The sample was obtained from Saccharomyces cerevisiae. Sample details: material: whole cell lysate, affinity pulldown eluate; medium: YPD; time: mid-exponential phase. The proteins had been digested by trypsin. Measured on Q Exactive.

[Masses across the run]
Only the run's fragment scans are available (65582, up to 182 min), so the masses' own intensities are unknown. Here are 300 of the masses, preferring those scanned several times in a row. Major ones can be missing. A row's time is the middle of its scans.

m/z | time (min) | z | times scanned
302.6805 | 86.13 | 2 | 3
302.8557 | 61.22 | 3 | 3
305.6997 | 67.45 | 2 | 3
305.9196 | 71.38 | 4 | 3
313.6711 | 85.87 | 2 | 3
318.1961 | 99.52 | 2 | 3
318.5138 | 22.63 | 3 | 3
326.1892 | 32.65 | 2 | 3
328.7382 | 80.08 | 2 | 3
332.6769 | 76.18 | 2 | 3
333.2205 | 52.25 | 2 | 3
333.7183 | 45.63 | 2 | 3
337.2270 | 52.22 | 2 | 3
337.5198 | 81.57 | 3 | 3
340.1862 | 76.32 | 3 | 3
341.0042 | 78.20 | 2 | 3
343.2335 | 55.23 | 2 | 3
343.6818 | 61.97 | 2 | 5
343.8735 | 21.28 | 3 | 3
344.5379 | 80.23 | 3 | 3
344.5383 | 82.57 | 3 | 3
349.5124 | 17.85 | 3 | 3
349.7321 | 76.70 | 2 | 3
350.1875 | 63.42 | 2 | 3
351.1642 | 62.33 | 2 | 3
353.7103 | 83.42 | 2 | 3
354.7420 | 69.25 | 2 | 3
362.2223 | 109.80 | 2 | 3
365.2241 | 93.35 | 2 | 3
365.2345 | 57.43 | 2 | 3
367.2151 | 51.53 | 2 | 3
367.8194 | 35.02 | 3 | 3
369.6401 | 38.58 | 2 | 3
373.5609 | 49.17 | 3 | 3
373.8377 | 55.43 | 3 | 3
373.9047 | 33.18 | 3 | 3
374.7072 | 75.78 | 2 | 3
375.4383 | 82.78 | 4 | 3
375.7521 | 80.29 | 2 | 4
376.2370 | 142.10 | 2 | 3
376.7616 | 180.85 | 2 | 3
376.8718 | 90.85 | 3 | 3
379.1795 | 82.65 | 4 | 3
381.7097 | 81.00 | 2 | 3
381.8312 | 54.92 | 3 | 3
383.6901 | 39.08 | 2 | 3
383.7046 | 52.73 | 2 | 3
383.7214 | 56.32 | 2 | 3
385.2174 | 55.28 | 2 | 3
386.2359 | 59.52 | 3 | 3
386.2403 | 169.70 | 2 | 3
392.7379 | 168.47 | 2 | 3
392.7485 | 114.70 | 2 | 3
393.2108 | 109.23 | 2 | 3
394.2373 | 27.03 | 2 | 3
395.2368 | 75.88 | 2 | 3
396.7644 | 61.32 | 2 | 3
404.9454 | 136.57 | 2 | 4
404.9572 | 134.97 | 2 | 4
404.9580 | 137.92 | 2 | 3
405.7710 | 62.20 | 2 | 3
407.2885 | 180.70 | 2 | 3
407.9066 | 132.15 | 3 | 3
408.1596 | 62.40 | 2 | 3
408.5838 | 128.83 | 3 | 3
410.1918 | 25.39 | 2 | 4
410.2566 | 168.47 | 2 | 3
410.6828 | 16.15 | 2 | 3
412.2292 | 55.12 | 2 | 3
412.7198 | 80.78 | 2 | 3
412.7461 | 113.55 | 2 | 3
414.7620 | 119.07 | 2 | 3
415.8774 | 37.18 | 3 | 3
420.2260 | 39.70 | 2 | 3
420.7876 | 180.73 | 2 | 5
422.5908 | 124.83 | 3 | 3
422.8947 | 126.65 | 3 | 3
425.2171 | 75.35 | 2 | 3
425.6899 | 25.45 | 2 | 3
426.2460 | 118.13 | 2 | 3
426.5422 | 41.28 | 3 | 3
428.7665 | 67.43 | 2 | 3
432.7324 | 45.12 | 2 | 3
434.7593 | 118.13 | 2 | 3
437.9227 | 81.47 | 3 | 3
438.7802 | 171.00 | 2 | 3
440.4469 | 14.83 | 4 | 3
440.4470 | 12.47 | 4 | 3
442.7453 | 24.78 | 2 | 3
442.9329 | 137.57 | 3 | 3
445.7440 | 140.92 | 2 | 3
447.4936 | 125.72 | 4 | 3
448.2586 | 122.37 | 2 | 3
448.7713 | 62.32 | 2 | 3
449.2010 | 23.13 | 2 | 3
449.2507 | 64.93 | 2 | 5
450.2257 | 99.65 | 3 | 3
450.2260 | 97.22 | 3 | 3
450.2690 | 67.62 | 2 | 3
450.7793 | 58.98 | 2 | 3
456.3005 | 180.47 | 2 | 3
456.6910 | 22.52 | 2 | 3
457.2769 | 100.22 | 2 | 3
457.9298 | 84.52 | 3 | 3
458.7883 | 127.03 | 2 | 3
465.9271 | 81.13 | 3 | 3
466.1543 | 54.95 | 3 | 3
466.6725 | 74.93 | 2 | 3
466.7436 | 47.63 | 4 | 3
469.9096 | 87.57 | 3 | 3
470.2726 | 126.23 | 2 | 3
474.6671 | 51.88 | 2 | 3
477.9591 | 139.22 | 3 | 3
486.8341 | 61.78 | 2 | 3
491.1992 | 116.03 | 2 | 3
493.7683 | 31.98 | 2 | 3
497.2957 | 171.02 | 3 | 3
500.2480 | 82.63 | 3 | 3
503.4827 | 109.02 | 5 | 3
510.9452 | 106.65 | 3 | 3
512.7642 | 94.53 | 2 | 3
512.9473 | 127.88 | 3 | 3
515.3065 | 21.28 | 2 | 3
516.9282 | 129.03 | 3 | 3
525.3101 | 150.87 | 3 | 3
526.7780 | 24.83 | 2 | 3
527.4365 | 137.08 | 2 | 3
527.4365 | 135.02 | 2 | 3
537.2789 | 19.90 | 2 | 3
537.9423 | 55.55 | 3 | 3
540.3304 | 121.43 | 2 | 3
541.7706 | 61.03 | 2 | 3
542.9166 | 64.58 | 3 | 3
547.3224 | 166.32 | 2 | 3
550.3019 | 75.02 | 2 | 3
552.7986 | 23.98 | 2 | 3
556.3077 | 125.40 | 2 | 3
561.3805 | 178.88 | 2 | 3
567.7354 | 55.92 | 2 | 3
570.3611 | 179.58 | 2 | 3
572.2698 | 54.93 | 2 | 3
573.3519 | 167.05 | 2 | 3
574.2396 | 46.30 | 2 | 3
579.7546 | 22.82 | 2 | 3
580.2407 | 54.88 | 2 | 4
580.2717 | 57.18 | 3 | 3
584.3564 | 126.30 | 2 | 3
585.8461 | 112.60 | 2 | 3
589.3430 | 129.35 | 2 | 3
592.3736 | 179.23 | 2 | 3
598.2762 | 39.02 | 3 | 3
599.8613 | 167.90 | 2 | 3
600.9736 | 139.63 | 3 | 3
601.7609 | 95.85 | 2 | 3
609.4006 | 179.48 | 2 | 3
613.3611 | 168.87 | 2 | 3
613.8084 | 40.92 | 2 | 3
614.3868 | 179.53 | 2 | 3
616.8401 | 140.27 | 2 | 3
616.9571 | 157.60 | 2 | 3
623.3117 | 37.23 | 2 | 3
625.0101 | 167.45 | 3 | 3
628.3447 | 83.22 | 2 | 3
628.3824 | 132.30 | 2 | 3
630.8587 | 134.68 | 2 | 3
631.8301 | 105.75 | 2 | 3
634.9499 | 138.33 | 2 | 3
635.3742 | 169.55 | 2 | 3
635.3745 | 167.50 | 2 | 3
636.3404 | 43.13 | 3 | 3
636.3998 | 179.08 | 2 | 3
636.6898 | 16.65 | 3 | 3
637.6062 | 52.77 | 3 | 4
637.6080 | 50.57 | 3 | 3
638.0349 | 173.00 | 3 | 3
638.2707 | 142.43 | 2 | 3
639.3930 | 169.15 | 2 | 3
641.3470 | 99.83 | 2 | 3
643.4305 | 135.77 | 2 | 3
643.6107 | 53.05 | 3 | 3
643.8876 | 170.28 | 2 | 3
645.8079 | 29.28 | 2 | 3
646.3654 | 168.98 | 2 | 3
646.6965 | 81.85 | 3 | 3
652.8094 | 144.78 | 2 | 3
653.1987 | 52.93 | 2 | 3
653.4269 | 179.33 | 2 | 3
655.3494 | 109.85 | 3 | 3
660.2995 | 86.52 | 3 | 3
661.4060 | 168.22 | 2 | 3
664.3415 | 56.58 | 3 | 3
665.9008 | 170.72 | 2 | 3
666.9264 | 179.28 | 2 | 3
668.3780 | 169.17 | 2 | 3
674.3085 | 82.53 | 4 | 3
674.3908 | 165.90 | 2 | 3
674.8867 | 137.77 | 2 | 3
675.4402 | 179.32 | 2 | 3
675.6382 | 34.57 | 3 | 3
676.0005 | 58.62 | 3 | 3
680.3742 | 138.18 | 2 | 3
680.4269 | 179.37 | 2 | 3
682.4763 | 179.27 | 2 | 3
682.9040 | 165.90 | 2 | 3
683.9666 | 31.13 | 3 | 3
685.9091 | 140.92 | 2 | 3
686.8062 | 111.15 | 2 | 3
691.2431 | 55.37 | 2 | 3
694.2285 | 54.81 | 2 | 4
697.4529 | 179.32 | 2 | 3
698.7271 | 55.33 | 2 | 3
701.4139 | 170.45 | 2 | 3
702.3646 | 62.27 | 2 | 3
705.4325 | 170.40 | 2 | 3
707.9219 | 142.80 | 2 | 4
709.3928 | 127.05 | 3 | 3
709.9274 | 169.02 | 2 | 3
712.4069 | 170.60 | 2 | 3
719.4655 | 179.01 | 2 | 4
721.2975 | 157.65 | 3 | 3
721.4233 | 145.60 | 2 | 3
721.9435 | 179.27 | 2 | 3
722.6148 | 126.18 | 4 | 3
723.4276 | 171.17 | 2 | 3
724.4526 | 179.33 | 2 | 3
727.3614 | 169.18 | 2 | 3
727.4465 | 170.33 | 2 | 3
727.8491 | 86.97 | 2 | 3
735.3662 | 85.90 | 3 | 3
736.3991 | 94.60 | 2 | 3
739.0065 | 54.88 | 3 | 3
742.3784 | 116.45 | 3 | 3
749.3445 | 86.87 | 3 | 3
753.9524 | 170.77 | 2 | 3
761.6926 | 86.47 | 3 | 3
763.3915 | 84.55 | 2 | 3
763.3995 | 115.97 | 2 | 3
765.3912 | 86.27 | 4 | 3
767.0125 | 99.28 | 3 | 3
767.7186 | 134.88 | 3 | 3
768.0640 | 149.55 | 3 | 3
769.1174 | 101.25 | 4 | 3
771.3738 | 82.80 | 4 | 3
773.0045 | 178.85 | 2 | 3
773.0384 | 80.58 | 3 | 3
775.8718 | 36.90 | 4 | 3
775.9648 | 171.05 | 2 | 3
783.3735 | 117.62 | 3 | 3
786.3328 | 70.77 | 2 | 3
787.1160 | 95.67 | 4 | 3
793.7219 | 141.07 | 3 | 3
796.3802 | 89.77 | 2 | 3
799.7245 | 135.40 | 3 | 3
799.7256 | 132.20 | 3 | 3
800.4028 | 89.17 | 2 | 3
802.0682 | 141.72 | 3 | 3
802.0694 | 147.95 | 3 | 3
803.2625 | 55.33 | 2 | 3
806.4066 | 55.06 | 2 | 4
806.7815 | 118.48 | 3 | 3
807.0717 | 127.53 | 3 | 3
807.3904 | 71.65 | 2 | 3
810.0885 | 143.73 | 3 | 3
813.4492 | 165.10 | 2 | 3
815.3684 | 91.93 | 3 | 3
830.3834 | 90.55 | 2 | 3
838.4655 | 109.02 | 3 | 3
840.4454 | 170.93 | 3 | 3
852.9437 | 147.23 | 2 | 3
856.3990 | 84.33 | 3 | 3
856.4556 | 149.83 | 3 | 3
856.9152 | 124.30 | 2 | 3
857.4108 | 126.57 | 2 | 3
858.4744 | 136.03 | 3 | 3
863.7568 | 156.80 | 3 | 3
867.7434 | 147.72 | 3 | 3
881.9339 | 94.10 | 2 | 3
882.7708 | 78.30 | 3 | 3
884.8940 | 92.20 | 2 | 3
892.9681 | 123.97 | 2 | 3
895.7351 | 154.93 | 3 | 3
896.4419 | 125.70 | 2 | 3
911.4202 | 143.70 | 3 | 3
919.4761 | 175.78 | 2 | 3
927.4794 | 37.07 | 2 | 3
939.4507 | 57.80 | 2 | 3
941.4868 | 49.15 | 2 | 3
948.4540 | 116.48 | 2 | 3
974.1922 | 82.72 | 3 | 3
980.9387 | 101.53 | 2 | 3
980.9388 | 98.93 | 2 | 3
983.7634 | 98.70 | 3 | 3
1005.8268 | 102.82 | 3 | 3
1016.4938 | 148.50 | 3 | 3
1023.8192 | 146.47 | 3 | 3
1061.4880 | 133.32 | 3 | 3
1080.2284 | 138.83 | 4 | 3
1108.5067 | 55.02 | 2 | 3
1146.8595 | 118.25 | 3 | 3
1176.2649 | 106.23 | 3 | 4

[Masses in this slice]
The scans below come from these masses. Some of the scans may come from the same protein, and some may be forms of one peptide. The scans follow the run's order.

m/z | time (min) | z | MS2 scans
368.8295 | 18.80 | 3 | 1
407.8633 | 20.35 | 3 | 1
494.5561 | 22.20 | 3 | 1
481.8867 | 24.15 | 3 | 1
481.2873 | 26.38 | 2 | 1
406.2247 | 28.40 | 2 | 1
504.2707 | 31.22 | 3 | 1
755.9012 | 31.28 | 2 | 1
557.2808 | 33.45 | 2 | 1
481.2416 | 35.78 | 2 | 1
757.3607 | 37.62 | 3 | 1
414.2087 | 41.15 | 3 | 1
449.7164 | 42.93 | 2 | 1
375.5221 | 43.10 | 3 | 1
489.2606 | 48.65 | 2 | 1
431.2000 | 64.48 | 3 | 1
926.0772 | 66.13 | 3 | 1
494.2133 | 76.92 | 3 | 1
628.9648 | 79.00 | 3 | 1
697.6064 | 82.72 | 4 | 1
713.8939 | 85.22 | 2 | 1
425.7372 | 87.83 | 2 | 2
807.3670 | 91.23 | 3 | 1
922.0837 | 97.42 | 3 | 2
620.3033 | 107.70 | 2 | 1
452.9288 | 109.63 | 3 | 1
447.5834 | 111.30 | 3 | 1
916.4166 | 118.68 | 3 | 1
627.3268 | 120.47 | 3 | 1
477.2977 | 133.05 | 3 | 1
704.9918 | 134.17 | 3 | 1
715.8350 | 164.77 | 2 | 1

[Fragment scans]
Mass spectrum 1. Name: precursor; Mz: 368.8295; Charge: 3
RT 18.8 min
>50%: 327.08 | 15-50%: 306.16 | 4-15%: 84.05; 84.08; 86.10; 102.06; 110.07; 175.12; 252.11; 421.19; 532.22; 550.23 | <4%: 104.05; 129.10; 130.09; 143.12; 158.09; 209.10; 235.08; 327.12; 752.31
Peptide: TNHTTEDMR, 99%
Source protein: Serine/threonine-protein kinase AKL1 (AKL1, P38080)
Ion assignments:
306.16 y2
84.05 E-18 immonium
421.19 y3
175.12 y1
110.07 H immonium
532.22 y4-18
102.06 E immonium
550.23 y4
158.09 y1-17
104.05 M immonium

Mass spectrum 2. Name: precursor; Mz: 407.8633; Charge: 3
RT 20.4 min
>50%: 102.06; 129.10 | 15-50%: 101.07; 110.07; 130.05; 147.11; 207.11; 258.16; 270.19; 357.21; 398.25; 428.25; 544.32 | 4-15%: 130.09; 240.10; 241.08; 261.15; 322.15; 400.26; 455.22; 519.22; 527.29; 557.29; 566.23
Peptide: KLDAEEQM[Oxidation]NK, 99%
Source protein: U3 small nucleolar RNA-associated protein 21 (UTP21, Q06078)
Ion assignments:
102.06 E immonium
129.10 y1-18
428.25 b4
101.07 Q immonium
357.21 b3
147.11 y1
519.22 y4-17
557.29 b5
400.26 a4
130.09 y1-17
261.15 y2

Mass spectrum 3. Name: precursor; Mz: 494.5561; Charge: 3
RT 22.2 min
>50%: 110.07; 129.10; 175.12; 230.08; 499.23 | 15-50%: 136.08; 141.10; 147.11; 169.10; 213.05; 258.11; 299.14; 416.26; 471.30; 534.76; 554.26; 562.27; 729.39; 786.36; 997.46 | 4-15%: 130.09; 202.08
Peptide: NDSPAPNSHHSYR, 99%
Source protein: Serine/threonine-protein kinase AKL1 (AKL1, P38080)
Ion assignments:
499.23 y8(2+)
175.12 y1
230.08 b2
110.07 H immonium
562.27 y4
213.05 b2-17
997.46 y8
141.10 int. PA-28
534.76 y9(2+)
136.08 Y immonium
169.10 int. PA
786.36 y6
299.14 int. PNS
202.08 a2

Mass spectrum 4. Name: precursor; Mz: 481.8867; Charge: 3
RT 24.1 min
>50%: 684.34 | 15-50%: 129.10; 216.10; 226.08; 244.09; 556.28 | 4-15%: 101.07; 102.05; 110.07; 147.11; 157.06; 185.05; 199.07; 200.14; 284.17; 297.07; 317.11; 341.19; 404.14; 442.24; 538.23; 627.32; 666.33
Peptide: NESSDNIGANTGHK, 99%
Source protein: General amino acid permease AGP1 (AGP1, P25376)
Ion assignments:
684.34 y7
216.10 a2
244.09 b2
226.08 b2-18
129.10 y1-18
556.28 y5
627.32 y6
147.11 y1
284.17 y2
102.05 E immonium
442.24 y4
110.07 H immonium
666.33 y7-18
341.19 y3
317.11 int. SDN
404.14 int. SSDN

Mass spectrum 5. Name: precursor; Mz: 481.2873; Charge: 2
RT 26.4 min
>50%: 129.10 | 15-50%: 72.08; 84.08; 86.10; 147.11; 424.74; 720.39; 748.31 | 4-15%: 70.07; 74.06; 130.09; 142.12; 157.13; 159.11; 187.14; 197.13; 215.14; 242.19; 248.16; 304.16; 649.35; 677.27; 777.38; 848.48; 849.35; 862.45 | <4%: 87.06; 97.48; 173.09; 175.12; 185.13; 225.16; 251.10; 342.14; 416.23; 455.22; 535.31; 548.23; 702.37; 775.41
Peptide: LKANSSITK, 99%
Source protein: Ribosome-associated complex subunit SSZ1 (SSZ1, P38788)
Ion assignments:
129.10 y1-18
86.10 L/I immonium
720.39 y7
84.08 K-17 immonium
424.74 y8(2+)
147.11 y1
248.16 y2
130.09 y1-17
242.19 b2
649.35 y6
74.06 T immonium
848.48 y8
416.23 y8-17(2+)
87.06 N immonium
702.37 y7-18
535.31 y5
225.16 b2-17

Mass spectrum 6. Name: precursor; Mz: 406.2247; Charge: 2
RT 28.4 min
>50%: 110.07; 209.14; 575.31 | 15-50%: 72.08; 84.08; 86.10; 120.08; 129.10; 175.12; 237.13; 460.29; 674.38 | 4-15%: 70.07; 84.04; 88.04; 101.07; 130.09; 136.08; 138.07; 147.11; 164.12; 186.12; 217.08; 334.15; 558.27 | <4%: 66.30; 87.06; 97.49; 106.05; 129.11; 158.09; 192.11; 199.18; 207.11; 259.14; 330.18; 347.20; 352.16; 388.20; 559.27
Peptide: HVDIATR, 99%
Source protein: Carboxypeptidase Y-deficient protein 8 (PEP8, P40335)
Ion assignments:
110.07 H immonium
575.31 y5
209.14 a2
674.38 y6
237.13 b2
460.29 y4
72.08 V immonium
175.12 y1
86.10 L/I immonium
88.04 D immonium
334.15 b3-18
347.20 y3
259.14 y2-17
330.18 y3-17
129.11 R immonium
158.09 y1-17
352.16 b3

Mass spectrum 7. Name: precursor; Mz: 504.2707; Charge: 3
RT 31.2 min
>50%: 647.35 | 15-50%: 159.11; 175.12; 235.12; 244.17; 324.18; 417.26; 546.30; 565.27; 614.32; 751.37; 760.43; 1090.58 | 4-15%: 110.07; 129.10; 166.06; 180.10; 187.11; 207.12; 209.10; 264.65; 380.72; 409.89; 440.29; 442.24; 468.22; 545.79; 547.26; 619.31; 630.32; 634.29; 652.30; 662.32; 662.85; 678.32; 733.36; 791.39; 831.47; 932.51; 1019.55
Peptide: VSPHASTAITENKR, 99%
Source protein: Serine/threonine-protein kinase AKL1 (AKL1, P38080)
Ion assignments:
647.35 y5
546.30 y4
235.12 int. PH
614.32 y11(2+)
159.11 a2
175.12 y1
1090.58 y10
565.27 int. PHASTA
417.26 y3
751.37 b8
760.43 y6
324.18 y5(2+)
209.10 int. HA
110.07 H immonium
662.85 y12(2+)
187.11 b2
1019.55 y9
409.89 y11(3+)
545.79 y10(2+)
733.36 b8-18
442.24 y12(3+)
831.47 y7
207.12 int. PH-28
662.32 b7-18
380.72 y6(2+)
630.32 y5-17
264.65 y4-18(2+)
932.51 y8

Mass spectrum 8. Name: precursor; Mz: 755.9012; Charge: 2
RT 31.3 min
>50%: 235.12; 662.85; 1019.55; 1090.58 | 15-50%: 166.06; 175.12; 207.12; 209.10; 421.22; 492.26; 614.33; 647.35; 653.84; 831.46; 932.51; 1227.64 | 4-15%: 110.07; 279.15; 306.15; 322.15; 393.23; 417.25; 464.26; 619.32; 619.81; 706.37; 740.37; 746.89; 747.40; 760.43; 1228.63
Same neutral mass as scan 7, at another charge and at about the same time. Shared peaks include scan 7's y5, y6, y7, y8, y9, y10, y11(2+) and y12(2+).
Peptide: VSPHASTAITENKR, 99%
Source protein: Serine/threonine-protein kinase AKL1 (AKL1, P38080)
Ion assignments:
1090.58 y10
662.85 y12(2+)
1019.55 y9
235.12 int. PH
614.33 y11(2+)
1227.64 y11
831.46 y7
175.12 y1
647.35 y5
492.26 b5
932.51 y8
207.12 int. PH-28
421.22 b4
209.10 int. HA
653.84 y12-18(2+)
760.43 y6
747.40 prec-18(2+) 13C
110.07 H immonium
746.89 prec-18(2+)
306.15 int. PHA
706.37 y13(2+)
322.15 int. SPH
417.25 y3
464.26 a5

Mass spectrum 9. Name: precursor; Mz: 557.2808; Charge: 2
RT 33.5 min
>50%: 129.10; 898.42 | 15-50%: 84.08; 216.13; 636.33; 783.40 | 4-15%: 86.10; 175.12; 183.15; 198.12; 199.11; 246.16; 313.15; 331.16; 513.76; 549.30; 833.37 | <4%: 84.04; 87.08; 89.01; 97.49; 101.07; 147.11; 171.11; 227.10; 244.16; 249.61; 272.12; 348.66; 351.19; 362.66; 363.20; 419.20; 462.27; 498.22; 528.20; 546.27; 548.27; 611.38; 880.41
Peptide: SKDFSSVSTR, 99%
Source protein: Serine/threonine-protein kinase AKL1 (AKL1, P38080)
Ion assignments:
898.42 y8
783.40 y7
636.33 y6
84.08 K-17 immonium
216.13 b2
331.16 b3
199.11 b2-17
549.30 y5
513.76 y9(2+)
175.12 y1
198.12 b2-18
313.15 b3-18
363.20 y3
880.41 y8-18
462.27 y4
548.27 prec-18(2+)

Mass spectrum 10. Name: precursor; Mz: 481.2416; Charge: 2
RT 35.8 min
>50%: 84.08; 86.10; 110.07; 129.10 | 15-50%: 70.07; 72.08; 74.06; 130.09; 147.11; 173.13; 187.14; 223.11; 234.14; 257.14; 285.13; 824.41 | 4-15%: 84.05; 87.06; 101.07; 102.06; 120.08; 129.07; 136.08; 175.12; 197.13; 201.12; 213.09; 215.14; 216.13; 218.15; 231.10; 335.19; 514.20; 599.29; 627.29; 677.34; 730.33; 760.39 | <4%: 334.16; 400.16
Peptide: HFDNLTSK, 99%
Source protein: Phosphatidylinositol 4,5-bisphosphate 5-phosphatase INP51 (INP51, P40559)
Ion assignments:
110.07 H immonium
86.10 L/I immonium
84.08 K-17 immonium
129.10 y1-18
187.14 int. LT-28
147.11 y1
130.09 y1-17
234.14 y2
824.41 y7
285.13 b2
74.06 T immonium
257.14 a2
627.29 b5
514.20 b4
215.14 int. LT
677.34 y6
87.06 N immonium
216.13 y2-18
335.19 y3
599.29 a5
197.13 int. LT-18
120.08 F immonium
400.16 b3

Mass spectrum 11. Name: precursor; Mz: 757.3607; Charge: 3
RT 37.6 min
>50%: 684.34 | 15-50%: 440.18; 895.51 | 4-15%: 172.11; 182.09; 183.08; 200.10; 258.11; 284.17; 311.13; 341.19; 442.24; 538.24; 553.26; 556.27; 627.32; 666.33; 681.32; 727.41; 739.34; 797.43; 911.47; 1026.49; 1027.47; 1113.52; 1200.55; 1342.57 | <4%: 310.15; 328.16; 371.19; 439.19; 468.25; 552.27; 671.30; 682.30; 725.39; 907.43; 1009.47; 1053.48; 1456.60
Against scan 4, the neutral mass is about 826.42 Da heavier. The peaks in common include that scan's y2, y3, y4, y5, y6 and y7.
Peptide: QAQELEKNESSDNIGANTGHK, 99%
Source protein: General amino acid permease AGP1 (AGP1, P25376)
Ion assignments:
684.34 y7
440.18 b4-17
311.13 b3-17
797.43 y8
627.32 y6
911.47 y9
182.09 b2-18
556.27 y5
1113.52 y11
442.24 y4
172.11 a2
681.32 b6-18
341.19 y3
284.17 y2
666.33 y7-18
1026.49 y10
553.26 b5-17
200.10 b2
1027.47 y19-17(2+)
1342.57 b12-17
258.11 int. QE
1200.55 y12
183.08 b2-17
682.30 b6-17
310.15 b3-18
439.19 b4-18
328.16 b3
552.27 b5-18
907.43 y17(2+)
1053.48 b9-17
1456.60 b13-17
1009.47 y10-17
671.30 b12-18(2+)
371.19 int. QEL

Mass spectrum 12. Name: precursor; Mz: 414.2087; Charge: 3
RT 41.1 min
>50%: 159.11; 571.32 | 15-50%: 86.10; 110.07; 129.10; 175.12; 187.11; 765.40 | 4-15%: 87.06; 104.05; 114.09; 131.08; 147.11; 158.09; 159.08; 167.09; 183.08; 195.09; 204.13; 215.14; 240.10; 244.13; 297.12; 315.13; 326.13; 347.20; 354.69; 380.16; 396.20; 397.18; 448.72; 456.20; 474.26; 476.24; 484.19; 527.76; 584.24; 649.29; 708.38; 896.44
Peptide: SVSAMGHPAVER, 99%
Source protein: Serine/threonine-protein kinase AKL1 (AKL1, P38080)
Ion assignments:
159.11 a2
571.32 y5
110.07 H immonium
175.12 y1
765.40 y7
187.11 b2
104.05 M immonium
158.09 y1-17
131.08 int. SA-28
527.76 y10(2+)
474.26 y4
195.09 int. GH
896.44 y8
326.13 int. MGH
159.08 int. SA
354.69 y6(2+)
708.38 y6
167.09 int. GH-28
448.72 y8(2+)

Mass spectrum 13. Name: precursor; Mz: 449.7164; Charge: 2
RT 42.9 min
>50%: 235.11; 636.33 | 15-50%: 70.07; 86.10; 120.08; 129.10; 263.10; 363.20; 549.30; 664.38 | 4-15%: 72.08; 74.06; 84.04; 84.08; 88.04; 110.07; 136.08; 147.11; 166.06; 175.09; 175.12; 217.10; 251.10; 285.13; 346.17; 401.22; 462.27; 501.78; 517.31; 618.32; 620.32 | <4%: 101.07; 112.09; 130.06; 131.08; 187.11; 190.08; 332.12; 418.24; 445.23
Relative to scan 9, this peptide measures about 215.13 Da lighter. Shared peaks include that scan's y1, y3, y4, y5 and y6.
Peptide: DFSSVSTR, 99%
Source protein: Serine/threonine-protein kinase AKL1 (AKL1, P38080)
Ion assignments:
235.11 a2
636.33 y6
120.08 F immonium
549.30 y5
263.10 b2
363.20 y3
462.27 y4
175.12 y1
72.08 V immonium
88.04 a1
618.32 y6-18
346.17 y3-17
74.06 T immonium
112.09 R-17 immonium
332.12 b3-18
187.11 int. SV

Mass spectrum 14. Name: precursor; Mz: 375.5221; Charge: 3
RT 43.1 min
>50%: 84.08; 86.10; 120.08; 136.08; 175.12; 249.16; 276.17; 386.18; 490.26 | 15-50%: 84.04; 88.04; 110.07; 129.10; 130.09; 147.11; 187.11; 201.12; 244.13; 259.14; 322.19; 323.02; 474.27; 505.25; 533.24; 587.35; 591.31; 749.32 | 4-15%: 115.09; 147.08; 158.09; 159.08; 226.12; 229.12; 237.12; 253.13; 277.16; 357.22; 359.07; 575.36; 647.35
Peptide: NRDFTDVTR as its M+1 isotope, 99%
Source protein: PMA1 stabilization in the Golgi protein 1 (PSG1, P36081)
Ion assignments:
490.26 y4
120.08 F immonium
276.17 y2
175.12 y1
386.18 b3
533.24 b4
505.25 y8(2+)
201.12 int. VT
88.04 D immonium
259.14 y2-17
749.32 b6
591.31 y5
237.12 y4-17(2+)
158.09 y1-17
357.22 y3-18

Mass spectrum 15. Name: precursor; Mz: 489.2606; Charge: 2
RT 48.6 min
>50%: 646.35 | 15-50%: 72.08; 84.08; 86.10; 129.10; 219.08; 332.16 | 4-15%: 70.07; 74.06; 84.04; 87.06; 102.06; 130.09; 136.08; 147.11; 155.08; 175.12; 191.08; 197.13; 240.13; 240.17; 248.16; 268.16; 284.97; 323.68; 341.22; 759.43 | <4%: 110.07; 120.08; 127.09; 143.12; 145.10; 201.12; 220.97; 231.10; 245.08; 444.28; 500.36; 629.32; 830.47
Peptide: M[Oxidation]ALPSTSVR, 80%
Source protein: U3 small nucleolar RNA-associated protein 21 (UTP21, Q06078), if the peptide is right
Ion assignments:
646.35 y6
86.10 L/I immonium
219.08 b2
332.16 b3
72.08 V immonium
268.16 b3-64
70.07 P immonium
191.08 a2
759.43 y7
175.12 y1
74.06 T immonium
155.08 b2-64
323.68 y6(2+)
629.32 y6-17
830.47 y8

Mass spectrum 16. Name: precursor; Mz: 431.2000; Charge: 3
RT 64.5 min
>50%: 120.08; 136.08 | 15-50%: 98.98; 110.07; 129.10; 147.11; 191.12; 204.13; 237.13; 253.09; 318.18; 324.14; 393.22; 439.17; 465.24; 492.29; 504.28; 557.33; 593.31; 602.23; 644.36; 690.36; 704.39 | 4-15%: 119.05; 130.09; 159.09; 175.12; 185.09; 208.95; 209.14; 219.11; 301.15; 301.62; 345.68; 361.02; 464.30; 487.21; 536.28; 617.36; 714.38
Peptide: YWHDPGAFNGK, 99%
Source protein: General amino acid permease AGP1 (AGP1, P25376)
Ion assignments:
136.08 Y immonium
120.08 F immonium
191.12 int. AF-28
690.36 y7
129.10 y1-18
110.07 H immonium
253.09 int. HD
465.24 y4
324.14 int. WH
593.31 y6
147.11 y1
204.13 y2
318.18 y3
439.17 int. WHD
602.23 b4
536.28 y5
219.11 int. AF
130.09 y1-17
301.62 b4(2+)
159.09 W immonium
487.21 b3
345.68 y7(2+)
301.15 y3-17

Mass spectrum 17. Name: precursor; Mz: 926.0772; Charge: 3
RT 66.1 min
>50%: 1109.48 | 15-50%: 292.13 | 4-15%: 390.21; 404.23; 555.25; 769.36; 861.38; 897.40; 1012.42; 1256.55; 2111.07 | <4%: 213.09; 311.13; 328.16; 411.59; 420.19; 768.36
Peptide: YQQAQNQTGTQGNTFPDESQYQSR, 90%
Source protein: Serine/threonine-protein kinase AKL1 (AKL1, P38080)
Ion assignments:
1109.48 y9
292.13 b2
897.40 y7
555.25 y9(2+)
1256.55 y10
1012.42 y8
390.21 y3
861.38 b7
213.09 int. PD
768.36 y6
420.19 b3
328.16 int. QQA

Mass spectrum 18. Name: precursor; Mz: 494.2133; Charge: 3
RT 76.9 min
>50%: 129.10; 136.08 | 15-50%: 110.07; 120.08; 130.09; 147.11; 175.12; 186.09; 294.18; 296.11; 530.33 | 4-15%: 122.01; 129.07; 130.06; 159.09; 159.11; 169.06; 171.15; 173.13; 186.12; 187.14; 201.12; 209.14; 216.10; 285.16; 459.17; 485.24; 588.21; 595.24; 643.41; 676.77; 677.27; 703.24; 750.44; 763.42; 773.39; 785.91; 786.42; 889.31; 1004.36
Peptide: KYGKDWDEYC[Methylthio]K, 99%
Source protein: Delta(24(24(1)))-sterol reductase ERG4 (ERG4, P25340)
Ion assignments:
129.10 y1-18
136.08 Y immonium
147.11 y1
130.09 y1-17
296.11 y2
159.09 W immonium
459.17 y3
703.24 y5
588.21 y4
677.27 y10(2+) 13C
889.31 y6
676.77 y10(2+)
595.24 y9(2+)

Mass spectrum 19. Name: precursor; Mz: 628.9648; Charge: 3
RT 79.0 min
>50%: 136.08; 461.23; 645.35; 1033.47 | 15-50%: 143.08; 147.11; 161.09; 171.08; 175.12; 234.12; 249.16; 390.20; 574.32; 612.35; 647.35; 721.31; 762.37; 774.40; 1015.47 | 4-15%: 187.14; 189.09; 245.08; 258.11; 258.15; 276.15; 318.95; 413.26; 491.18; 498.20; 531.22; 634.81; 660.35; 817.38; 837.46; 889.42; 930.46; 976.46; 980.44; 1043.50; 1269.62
Peptide: STSYGAATIGSDEALANEK, 99%
Source protein: Serine/threonine-protein kinase AKL1 (AKL1, P38080)
Ion assignments:
136.08 Y immonium
1033.47 y10
461.23 y4
645.35 y6
574.32 y5
390.20 y3
147.11 y1
774.40 y7
171.08 b2-18
143.08 int. AA
1015.47 y10-18
721.31 b8-18
161.09 a2
258.11 b3-18
189.09 b2
258.15 y2-18
976.46 y9
889.42 y8
245.08 int. DE
276.15 y2

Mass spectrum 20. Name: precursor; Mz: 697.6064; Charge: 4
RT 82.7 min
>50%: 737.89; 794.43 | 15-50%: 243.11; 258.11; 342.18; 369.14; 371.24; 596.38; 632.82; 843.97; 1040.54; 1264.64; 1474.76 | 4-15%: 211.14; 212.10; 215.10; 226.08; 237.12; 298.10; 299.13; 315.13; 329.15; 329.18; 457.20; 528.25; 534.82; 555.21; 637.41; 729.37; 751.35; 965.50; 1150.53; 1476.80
Peptide: STQGEAADVNQVLPISHSNNEPKPVR, 90%
Source protein: Carboxypeptidase Y-deficient protein 8 (PEP8, P40335)
Ion assignments:
737.89 y13(2+)
794.43 y14(2+)
596.38 y5
632.82 y11(2+)
843.97 y15(2+)
1040.54 y9
1264.64 y11
243.11 int. NQ
1474.76 y13
371.24 y3
342.18 int. VNQ
258.11 int. GEA
329.15 int. DVN
457.20 int. DVNQ
299.13 b3-18
729.37 y13-17(2+)
315.13 int. QGE
215.10 int. DV
211.14 int. LP

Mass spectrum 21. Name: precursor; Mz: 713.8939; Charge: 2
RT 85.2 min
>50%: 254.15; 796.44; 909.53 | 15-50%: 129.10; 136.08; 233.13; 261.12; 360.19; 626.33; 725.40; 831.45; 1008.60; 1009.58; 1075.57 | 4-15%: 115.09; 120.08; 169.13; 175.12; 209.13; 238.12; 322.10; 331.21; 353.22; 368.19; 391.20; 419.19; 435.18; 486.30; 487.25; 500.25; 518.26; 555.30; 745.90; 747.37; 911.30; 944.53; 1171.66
Peptide: ASPYVIAVASHGVR, 99%
Source protein: General amino acid permease AGP1 (AGP1, P25376)
Ion assignments:
909.53 y9
796.44 y8
136.08 Y immonium
261.12 int. PY
626.33 y6
360.19 int. PYV
1008.60 y10
725.40 y7
233.13 int. PY-28
518.26 b5
175.12 y1
1171.66 y11
238.12 b3-18
555.30 y5
391.20 a4
419.19 b4
500.25 b5-18
331.21 y3

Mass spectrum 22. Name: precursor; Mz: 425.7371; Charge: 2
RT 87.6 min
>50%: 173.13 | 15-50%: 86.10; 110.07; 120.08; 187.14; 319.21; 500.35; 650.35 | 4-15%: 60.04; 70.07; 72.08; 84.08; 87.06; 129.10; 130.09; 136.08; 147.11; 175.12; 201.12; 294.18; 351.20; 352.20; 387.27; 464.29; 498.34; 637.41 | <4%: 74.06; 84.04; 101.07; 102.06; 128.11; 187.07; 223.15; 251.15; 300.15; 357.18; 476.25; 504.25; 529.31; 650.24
Peptide: SLGELGFK, 99%
Source protein: General amino acid permease AGP1 (AGP1, P25376)
Ion assignments:
173.13 a2
86.10 L/I immonium
650.35 y6
120.08 F immonium
201.12 b2
464.29 y4
129.10 y1-18
147.11 y1
351.20 y3
84.08 K-17 immonium
60.04 a1
294.18 y2
130.09 y1-17
84.04 E-18 immonium
102.06 E immonium
187.07 int. GE
300.15 int. LGE
357.18 int. GELG

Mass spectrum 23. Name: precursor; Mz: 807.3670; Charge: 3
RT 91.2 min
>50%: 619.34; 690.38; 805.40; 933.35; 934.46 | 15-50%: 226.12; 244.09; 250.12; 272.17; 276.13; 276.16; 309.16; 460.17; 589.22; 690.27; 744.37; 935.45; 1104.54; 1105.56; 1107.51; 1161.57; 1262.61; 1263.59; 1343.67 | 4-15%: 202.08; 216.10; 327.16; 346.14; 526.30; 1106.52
Peptide: [Gln->pyro-Glu]-QSFQDTNEPQTGGIEDAGGSGTIK, 90%
Source protein: Serine/threonine-protein kinase AKL1 (AKL1, P38080)
Ion assignments:
934.46 y10
619.34 y7
805.40 y9
690.38 y8
933.35 b8
1161.57 y13
276.13 int. FQ
1262.61 y14
1104.54 y12
589.22 b5
226.12 int. PQ
690.27 b6
744.37 y16(2+)
460.17 int. DTNE
244.09 int. QD
309.16 int. PQT-18
346.14 b3
327.16 int. PQT
216.10 int. TN
202.08 int. GGS

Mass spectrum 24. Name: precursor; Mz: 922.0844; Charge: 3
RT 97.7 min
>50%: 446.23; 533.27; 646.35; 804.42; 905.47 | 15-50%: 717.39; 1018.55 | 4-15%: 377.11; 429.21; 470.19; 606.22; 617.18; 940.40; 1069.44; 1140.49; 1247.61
Peptide: ADQGPQDEVEATQM[Oxidation]NDLTSAISPSSR as its M+1 isotope, 90%
Source protein: General amino acid permease AGP1 (AGP1, P25376)
Ion assignments:
533.27 y5
804.42 y8
446.23 y4
905.47 y9
646.35 y6
717.39 y7
1018.55 y10
429.21 y4-17
1247.61 y12
940.40 b9
377.11 int. M[Oxidation]ND
470.19 int. PQDE
1069.44 b10

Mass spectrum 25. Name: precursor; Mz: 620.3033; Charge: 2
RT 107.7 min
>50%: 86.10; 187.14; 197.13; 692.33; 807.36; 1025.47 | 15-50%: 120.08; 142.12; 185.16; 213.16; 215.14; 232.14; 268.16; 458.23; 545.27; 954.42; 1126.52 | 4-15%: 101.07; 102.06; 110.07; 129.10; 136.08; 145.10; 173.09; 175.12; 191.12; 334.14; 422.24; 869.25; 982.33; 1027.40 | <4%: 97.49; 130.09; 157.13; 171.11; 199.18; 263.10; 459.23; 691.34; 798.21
Peptide: ITAFDFSPEGR, 99%
Source protein: U3 small nucleolar RNA-associated protein 21 (UTP21, Q06078)
Ion assignments:
86.10 L/I immonium
1025.47 y9
187.14 a2
692.33 y6
807.36 y7
197.13 b2-18
954.42 y8
120.08 F immonium
215.14 b2
545.27 y5
268.16 b3-18
458.23 y4
232.14 y2
1126.52 y10
334.14 int. AFD
145.10 int. TA-28
173.09 int. TA
175.12 y1
102.06 E immonium
263.10 int. FD

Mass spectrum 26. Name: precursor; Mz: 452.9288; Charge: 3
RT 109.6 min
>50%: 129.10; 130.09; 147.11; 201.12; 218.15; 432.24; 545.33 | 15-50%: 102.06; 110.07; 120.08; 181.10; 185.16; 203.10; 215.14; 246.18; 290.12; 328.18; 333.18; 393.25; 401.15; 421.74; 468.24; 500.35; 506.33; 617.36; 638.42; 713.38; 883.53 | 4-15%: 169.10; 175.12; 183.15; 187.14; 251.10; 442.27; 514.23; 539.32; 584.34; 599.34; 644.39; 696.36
Peptide: DIKIENVLVDAK, 99%
Source protein: Serine/threonine-protein kinase AKL1 (AKL1, P38080)
Ion assignments:
129.10 y1-18
218.15 y2
147.11 y1
432.24 y4
545.33 y5
201.12 a2
130.09 y1-17
333.18 y3
713.38 b6
102.06 E immonium
328.18 int. LVD
696.36 b6-17
599.34 b5

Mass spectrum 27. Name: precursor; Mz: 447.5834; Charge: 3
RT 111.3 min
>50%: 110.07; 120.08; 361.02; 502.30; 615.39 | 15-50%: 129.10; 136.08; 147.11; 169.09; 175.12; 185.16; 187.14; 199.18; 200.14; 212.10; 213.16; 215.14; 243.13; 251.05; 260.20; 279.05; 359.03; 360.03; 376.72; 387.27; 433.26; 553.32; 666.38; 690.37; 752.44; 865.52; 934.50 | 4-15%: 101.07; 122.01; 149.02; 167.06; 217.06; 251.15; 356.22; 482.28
Peptide: M[Oxidation]NTLLHLDVIR, 99%
Source protein: U3 small nucleolar RNA-associated protein 21 (UTP21, Q06078)
Ion assignments:
615.39 y5
110.07 H immonium
502.30 y4
376.72 y6(2+)
752.44 y6
387.27 y3
175.12 y1
865.52 y7
433.26 y7(2+)

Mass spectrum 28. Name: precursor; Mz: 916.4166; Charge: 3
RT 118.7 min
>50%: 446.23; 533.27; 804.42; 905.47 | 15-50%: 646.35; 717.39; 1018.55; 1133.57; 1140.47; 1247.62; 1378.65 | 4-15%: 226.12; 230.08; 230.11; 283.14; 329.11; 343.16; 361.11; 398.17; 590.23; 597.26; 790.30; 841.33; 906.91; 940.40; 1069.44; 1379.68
Peptide: ADQGPQDEVEATQMNDLTSAISPSSR, 99%
Source protein: General amino acid permease AGP1 (AGP1, P25376)
Ion assignments:
533.27 y5
804.42 y8
446.23 y4
905.47 y9
646.35 y6
717.39 y7
1133.57 y11
1247.62 y12
1018.55 y10
1378.65 y13
1140.47 b11
1069.44 b10
940.40 b9
283.14 int. QGP
841.33 b8
226.12 int. PQ
398.17 int. DQGP
361.11 int. MND
230.11 int. TQ
597.26 b6
230.08 int. ND
343.16 int. NDL

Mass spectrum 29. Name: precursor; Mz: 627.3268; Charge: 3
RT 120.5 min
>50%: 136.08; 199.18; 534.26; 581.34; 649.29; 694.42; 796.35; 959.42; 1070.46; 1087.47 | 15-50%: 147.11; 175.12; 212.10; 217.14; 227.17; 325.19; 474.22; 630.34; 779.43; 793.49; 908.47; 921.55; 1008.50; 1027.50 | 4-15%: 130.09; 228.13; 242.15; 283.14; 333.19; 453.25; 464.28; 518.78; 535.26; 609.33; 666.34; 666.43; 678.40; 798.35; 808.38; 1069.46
Peptide: LKGAPNIVQYFDSNASR, 99%
Source protein: Serine/threonine-protein kinase AKL1 (AKL1, P38080)
Ion assignments:
959.42 y8
796.35 y7
649.29 y6
534.26 y5
136.08 Y immonium
694.42 b7
581.34 b6
1087.47 y9
212.10 int. PN
325.19 int. PNI
793.49 b8
175.12 y1
921.55 b9
228.13 int. NI
1069.46 y9-18
333.19 y3

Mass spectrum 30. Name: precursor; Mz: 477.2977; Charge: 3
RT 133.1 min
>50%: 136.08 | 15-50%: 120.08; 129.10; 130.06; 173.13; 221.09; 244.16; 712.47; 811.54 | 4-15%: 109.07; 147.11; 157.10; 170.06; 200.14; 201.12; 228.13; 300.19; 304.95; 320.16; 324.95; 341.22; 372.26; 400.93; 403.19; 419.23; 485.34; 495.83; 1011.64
Peptide: YGVVSIVNIIKPK, 99%
Source protein: Phosphatidylinositol 4,5-bisphosphate 5-phosphatase INP51 (INP51, P40559)
Ion assignments:
136.08 Y immonium
244.16 y2
129.10 y1-18
712.47 y6
173.13 int. SI-28
221.09 b2
811.54 y7
485.34 y4
147.11 y1
201.12 int. SI
1011.64 y9
372.26 y3
228.13 int. NI
341.22 int. NII
320.16 b3
157.10 int. GV
200.14 int. NI-28
419.23 b4
300.19 int. VSI

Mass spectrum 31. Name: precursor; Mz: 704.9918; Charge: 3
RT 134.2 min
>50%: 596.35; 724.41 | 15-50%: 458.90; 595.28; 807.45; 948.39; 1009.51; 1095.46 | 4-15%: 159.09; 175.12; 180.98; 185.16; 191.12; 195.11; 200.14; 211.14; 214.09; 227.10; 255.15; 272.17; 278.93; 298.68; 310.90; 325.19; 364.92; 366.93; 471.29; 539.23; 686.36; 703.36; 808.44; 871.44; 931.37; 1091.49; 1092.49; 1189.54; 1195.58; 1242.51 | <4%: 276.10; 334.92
Peptide: M[Oxidation]TGNHLYDFFM[Oxidation]GAPLNPR, 90%
Source protein: Delta(24(24(1)))-sterol reductase ERG4 (ERG4, P25340)
Ion assignments:
596.35 y5
724.41 y7
1095.46 b9
807.45 y8-64
948.39 b8
175.12 y1
1242.51 b10
272.17 y2
871.44 y8
325.19 int. PLN
211.14 int. PL
255.15 y2-17
298.68 y5(2+)
276.10 int. M[Oxidation]GA

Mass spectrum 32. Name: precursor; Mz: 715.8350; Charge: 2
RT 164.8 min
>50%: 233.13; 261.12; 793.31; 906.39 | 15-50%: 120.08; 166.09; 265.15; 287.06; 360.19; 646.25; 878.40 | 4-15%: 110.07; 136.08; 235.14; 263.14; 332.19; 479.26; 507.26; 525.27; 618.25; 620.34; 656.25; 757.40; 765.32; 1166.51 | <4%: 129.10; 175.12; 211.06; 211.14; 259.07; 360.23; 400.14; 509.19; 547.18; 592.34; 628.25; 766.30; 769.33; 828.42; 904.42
Peptide: HC[Methylthio]PYVFIPYVF, 99%
Source protein: Delta(24(24(1)))-sterol reductase ERG4 (ERG4, P25340)
Ion assignments:
261.12 int. PY
906.39 b7
233.13 int. PY-28
793.31 b6
360.19 int. PYV
120.08 F immonium
287.06 b2
646.25 b5
878.40 a7
166.09 y1
265.15 y2
507.26 y4-18
1166.51 b9
525.27 y4
110.07 H immonium
136.08 Y immonium
618.25 a5
263.14 int. YV
765.32 a6
235.14 int. YV-28
259.07 a2
547.18 b4
509.19 int. C[Methylthio]PYV
211.14 int. IP

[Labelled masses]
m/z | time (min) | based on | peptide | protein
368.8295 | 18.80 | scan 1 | TNHTTEDMR | AKL1
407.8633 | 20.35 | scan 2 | KLDAEEQM[Oxidation]NK | UTP21
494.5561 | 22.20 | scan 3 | NDSPAPNSHHSYR | AKL1
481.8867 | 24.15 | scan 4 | NESSDNIGANTGHK | AGP1
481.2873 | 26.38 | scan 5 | LKANSSITK | SSZ1
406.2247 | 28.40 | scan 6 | HVDIATR | PEP8
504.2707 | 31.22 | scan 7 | VSPHASTAITENKR | AKL1
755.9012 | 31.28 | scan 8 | VSPHASTAITENKR | AKL1
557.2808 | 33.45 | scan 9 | SKDFSSVSTR | AKL1
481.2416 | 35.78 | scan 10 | HFDNLTSK | INP51
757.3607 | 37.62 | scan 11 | QAQELEKNESSDNIGANTGHK | AGP1
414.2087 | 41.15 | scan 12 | SVSAMGHPAVER | AKL1
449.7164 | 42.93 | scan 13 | DFSSVSTR | AKL1
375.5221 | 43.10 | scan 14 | NRDFTDVTR as its M+1 isotope | PSG1
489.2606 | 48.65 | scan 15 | M[Oxidation]ALPSTSVR (uncertain) | UTP21, if the peptide is right
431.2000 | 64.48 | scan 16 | YWHDPGAFNGK | AGP1
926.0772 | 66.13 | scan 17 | YQQAQNQTGTQGNTFPDESQYQSR | AKL1
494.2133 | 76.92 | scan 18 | KYGKDWDEYC[Methylthio]K | ERG4
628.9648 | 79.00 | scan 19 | STSYGAATIGSDEALANEK | AKL1
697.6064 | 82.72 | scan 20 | STQGEAADVNQVLPISHSNNEPKPVR | PEP8
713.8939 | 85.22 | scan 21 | ASPYVIAVASHGVR | AGP1
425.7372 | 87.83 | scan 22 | SLGELGFK | AGP1
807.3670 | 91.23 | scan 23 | [Gln->pyro-Glu]-QSFQDTNEPQTGGIEDAGGSGTIK | AKL1
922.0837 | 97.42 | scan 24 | ADQGPQDEVEATQM[Oxidation]NDLTSAISPSSR as its M+1 isotope | AGP1
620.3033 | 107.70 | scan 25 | ITAFDFSPEGR | UTP21
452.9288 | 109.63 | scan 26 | DIKIENVLVDAK | AKL1
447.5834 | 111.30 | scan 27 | M[Oxidation]NTLLHLDVIR | UTP21
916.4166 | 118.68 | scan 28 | ADQGPQDEVEATQMNDLTSAISPSSR | AGP1
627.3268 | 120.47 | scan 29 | LKGAPNIVQYFDSNASR | AKL1
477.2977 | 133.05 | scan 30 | YGVVSIVNIIKPK | INP51
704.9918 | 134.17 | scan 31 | M[Oxidation]TGNHLYDFFM[Oxidation]GAPLNPR | ERG4
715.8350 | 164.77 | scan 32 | HC[Methylthio]PYVFIPYVF | ERG4

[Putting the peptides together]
- Scans 1, 3, 7, 8, 9, 12, 13, 17, 19, 23, 26 and 29: 11 peptides of Serine/threonine-protein kinase AKL1 (AKL1, P38080). These scans cover residues 10-21, 101-117, 181-192, 531-549, 596-619, 760-768, 810-833, 946-955 and 983-1009 of its 1108 residues.
- Scans 2, 25 and 27: 3 peptides of U3 small nucleolar RNA-associated protein 21 (UTP21, Q06078). These scans cover residues 588-598, 731-741 and 795-804 of its 939 residues. Scan 15 may belong here too.
- Scans 4, 11, 16, 21, 22, 24 and 28: 6 peptides of General amino acid permease AGP1 (AGP1, P25376). These scans cover residues 66-112, 296-306, 389-402 and 514-521 of its 633 residues.
- Scans 6 and 20: 2 peptides of Carboxypeptidase Y-deficient protein 8 (PEP8, P40335). These scans cover residues 23-29 and 223-248 of its 379 residues.
- Scans 10 and 30: 2 peptides of Phosphatidylinositol 4,5-bisphosphate 5-phosphatase INP51 (INP51, P40559). These scans cover residues 330-350 of its 946 residues.
- Scans 18, 31 and 32: 3 peptides of Delta(24(24(1)))-sterol reductase ERG4 (ERG4, P25340). These scans cover residues 204-221 and 452-473 of its 473 residues.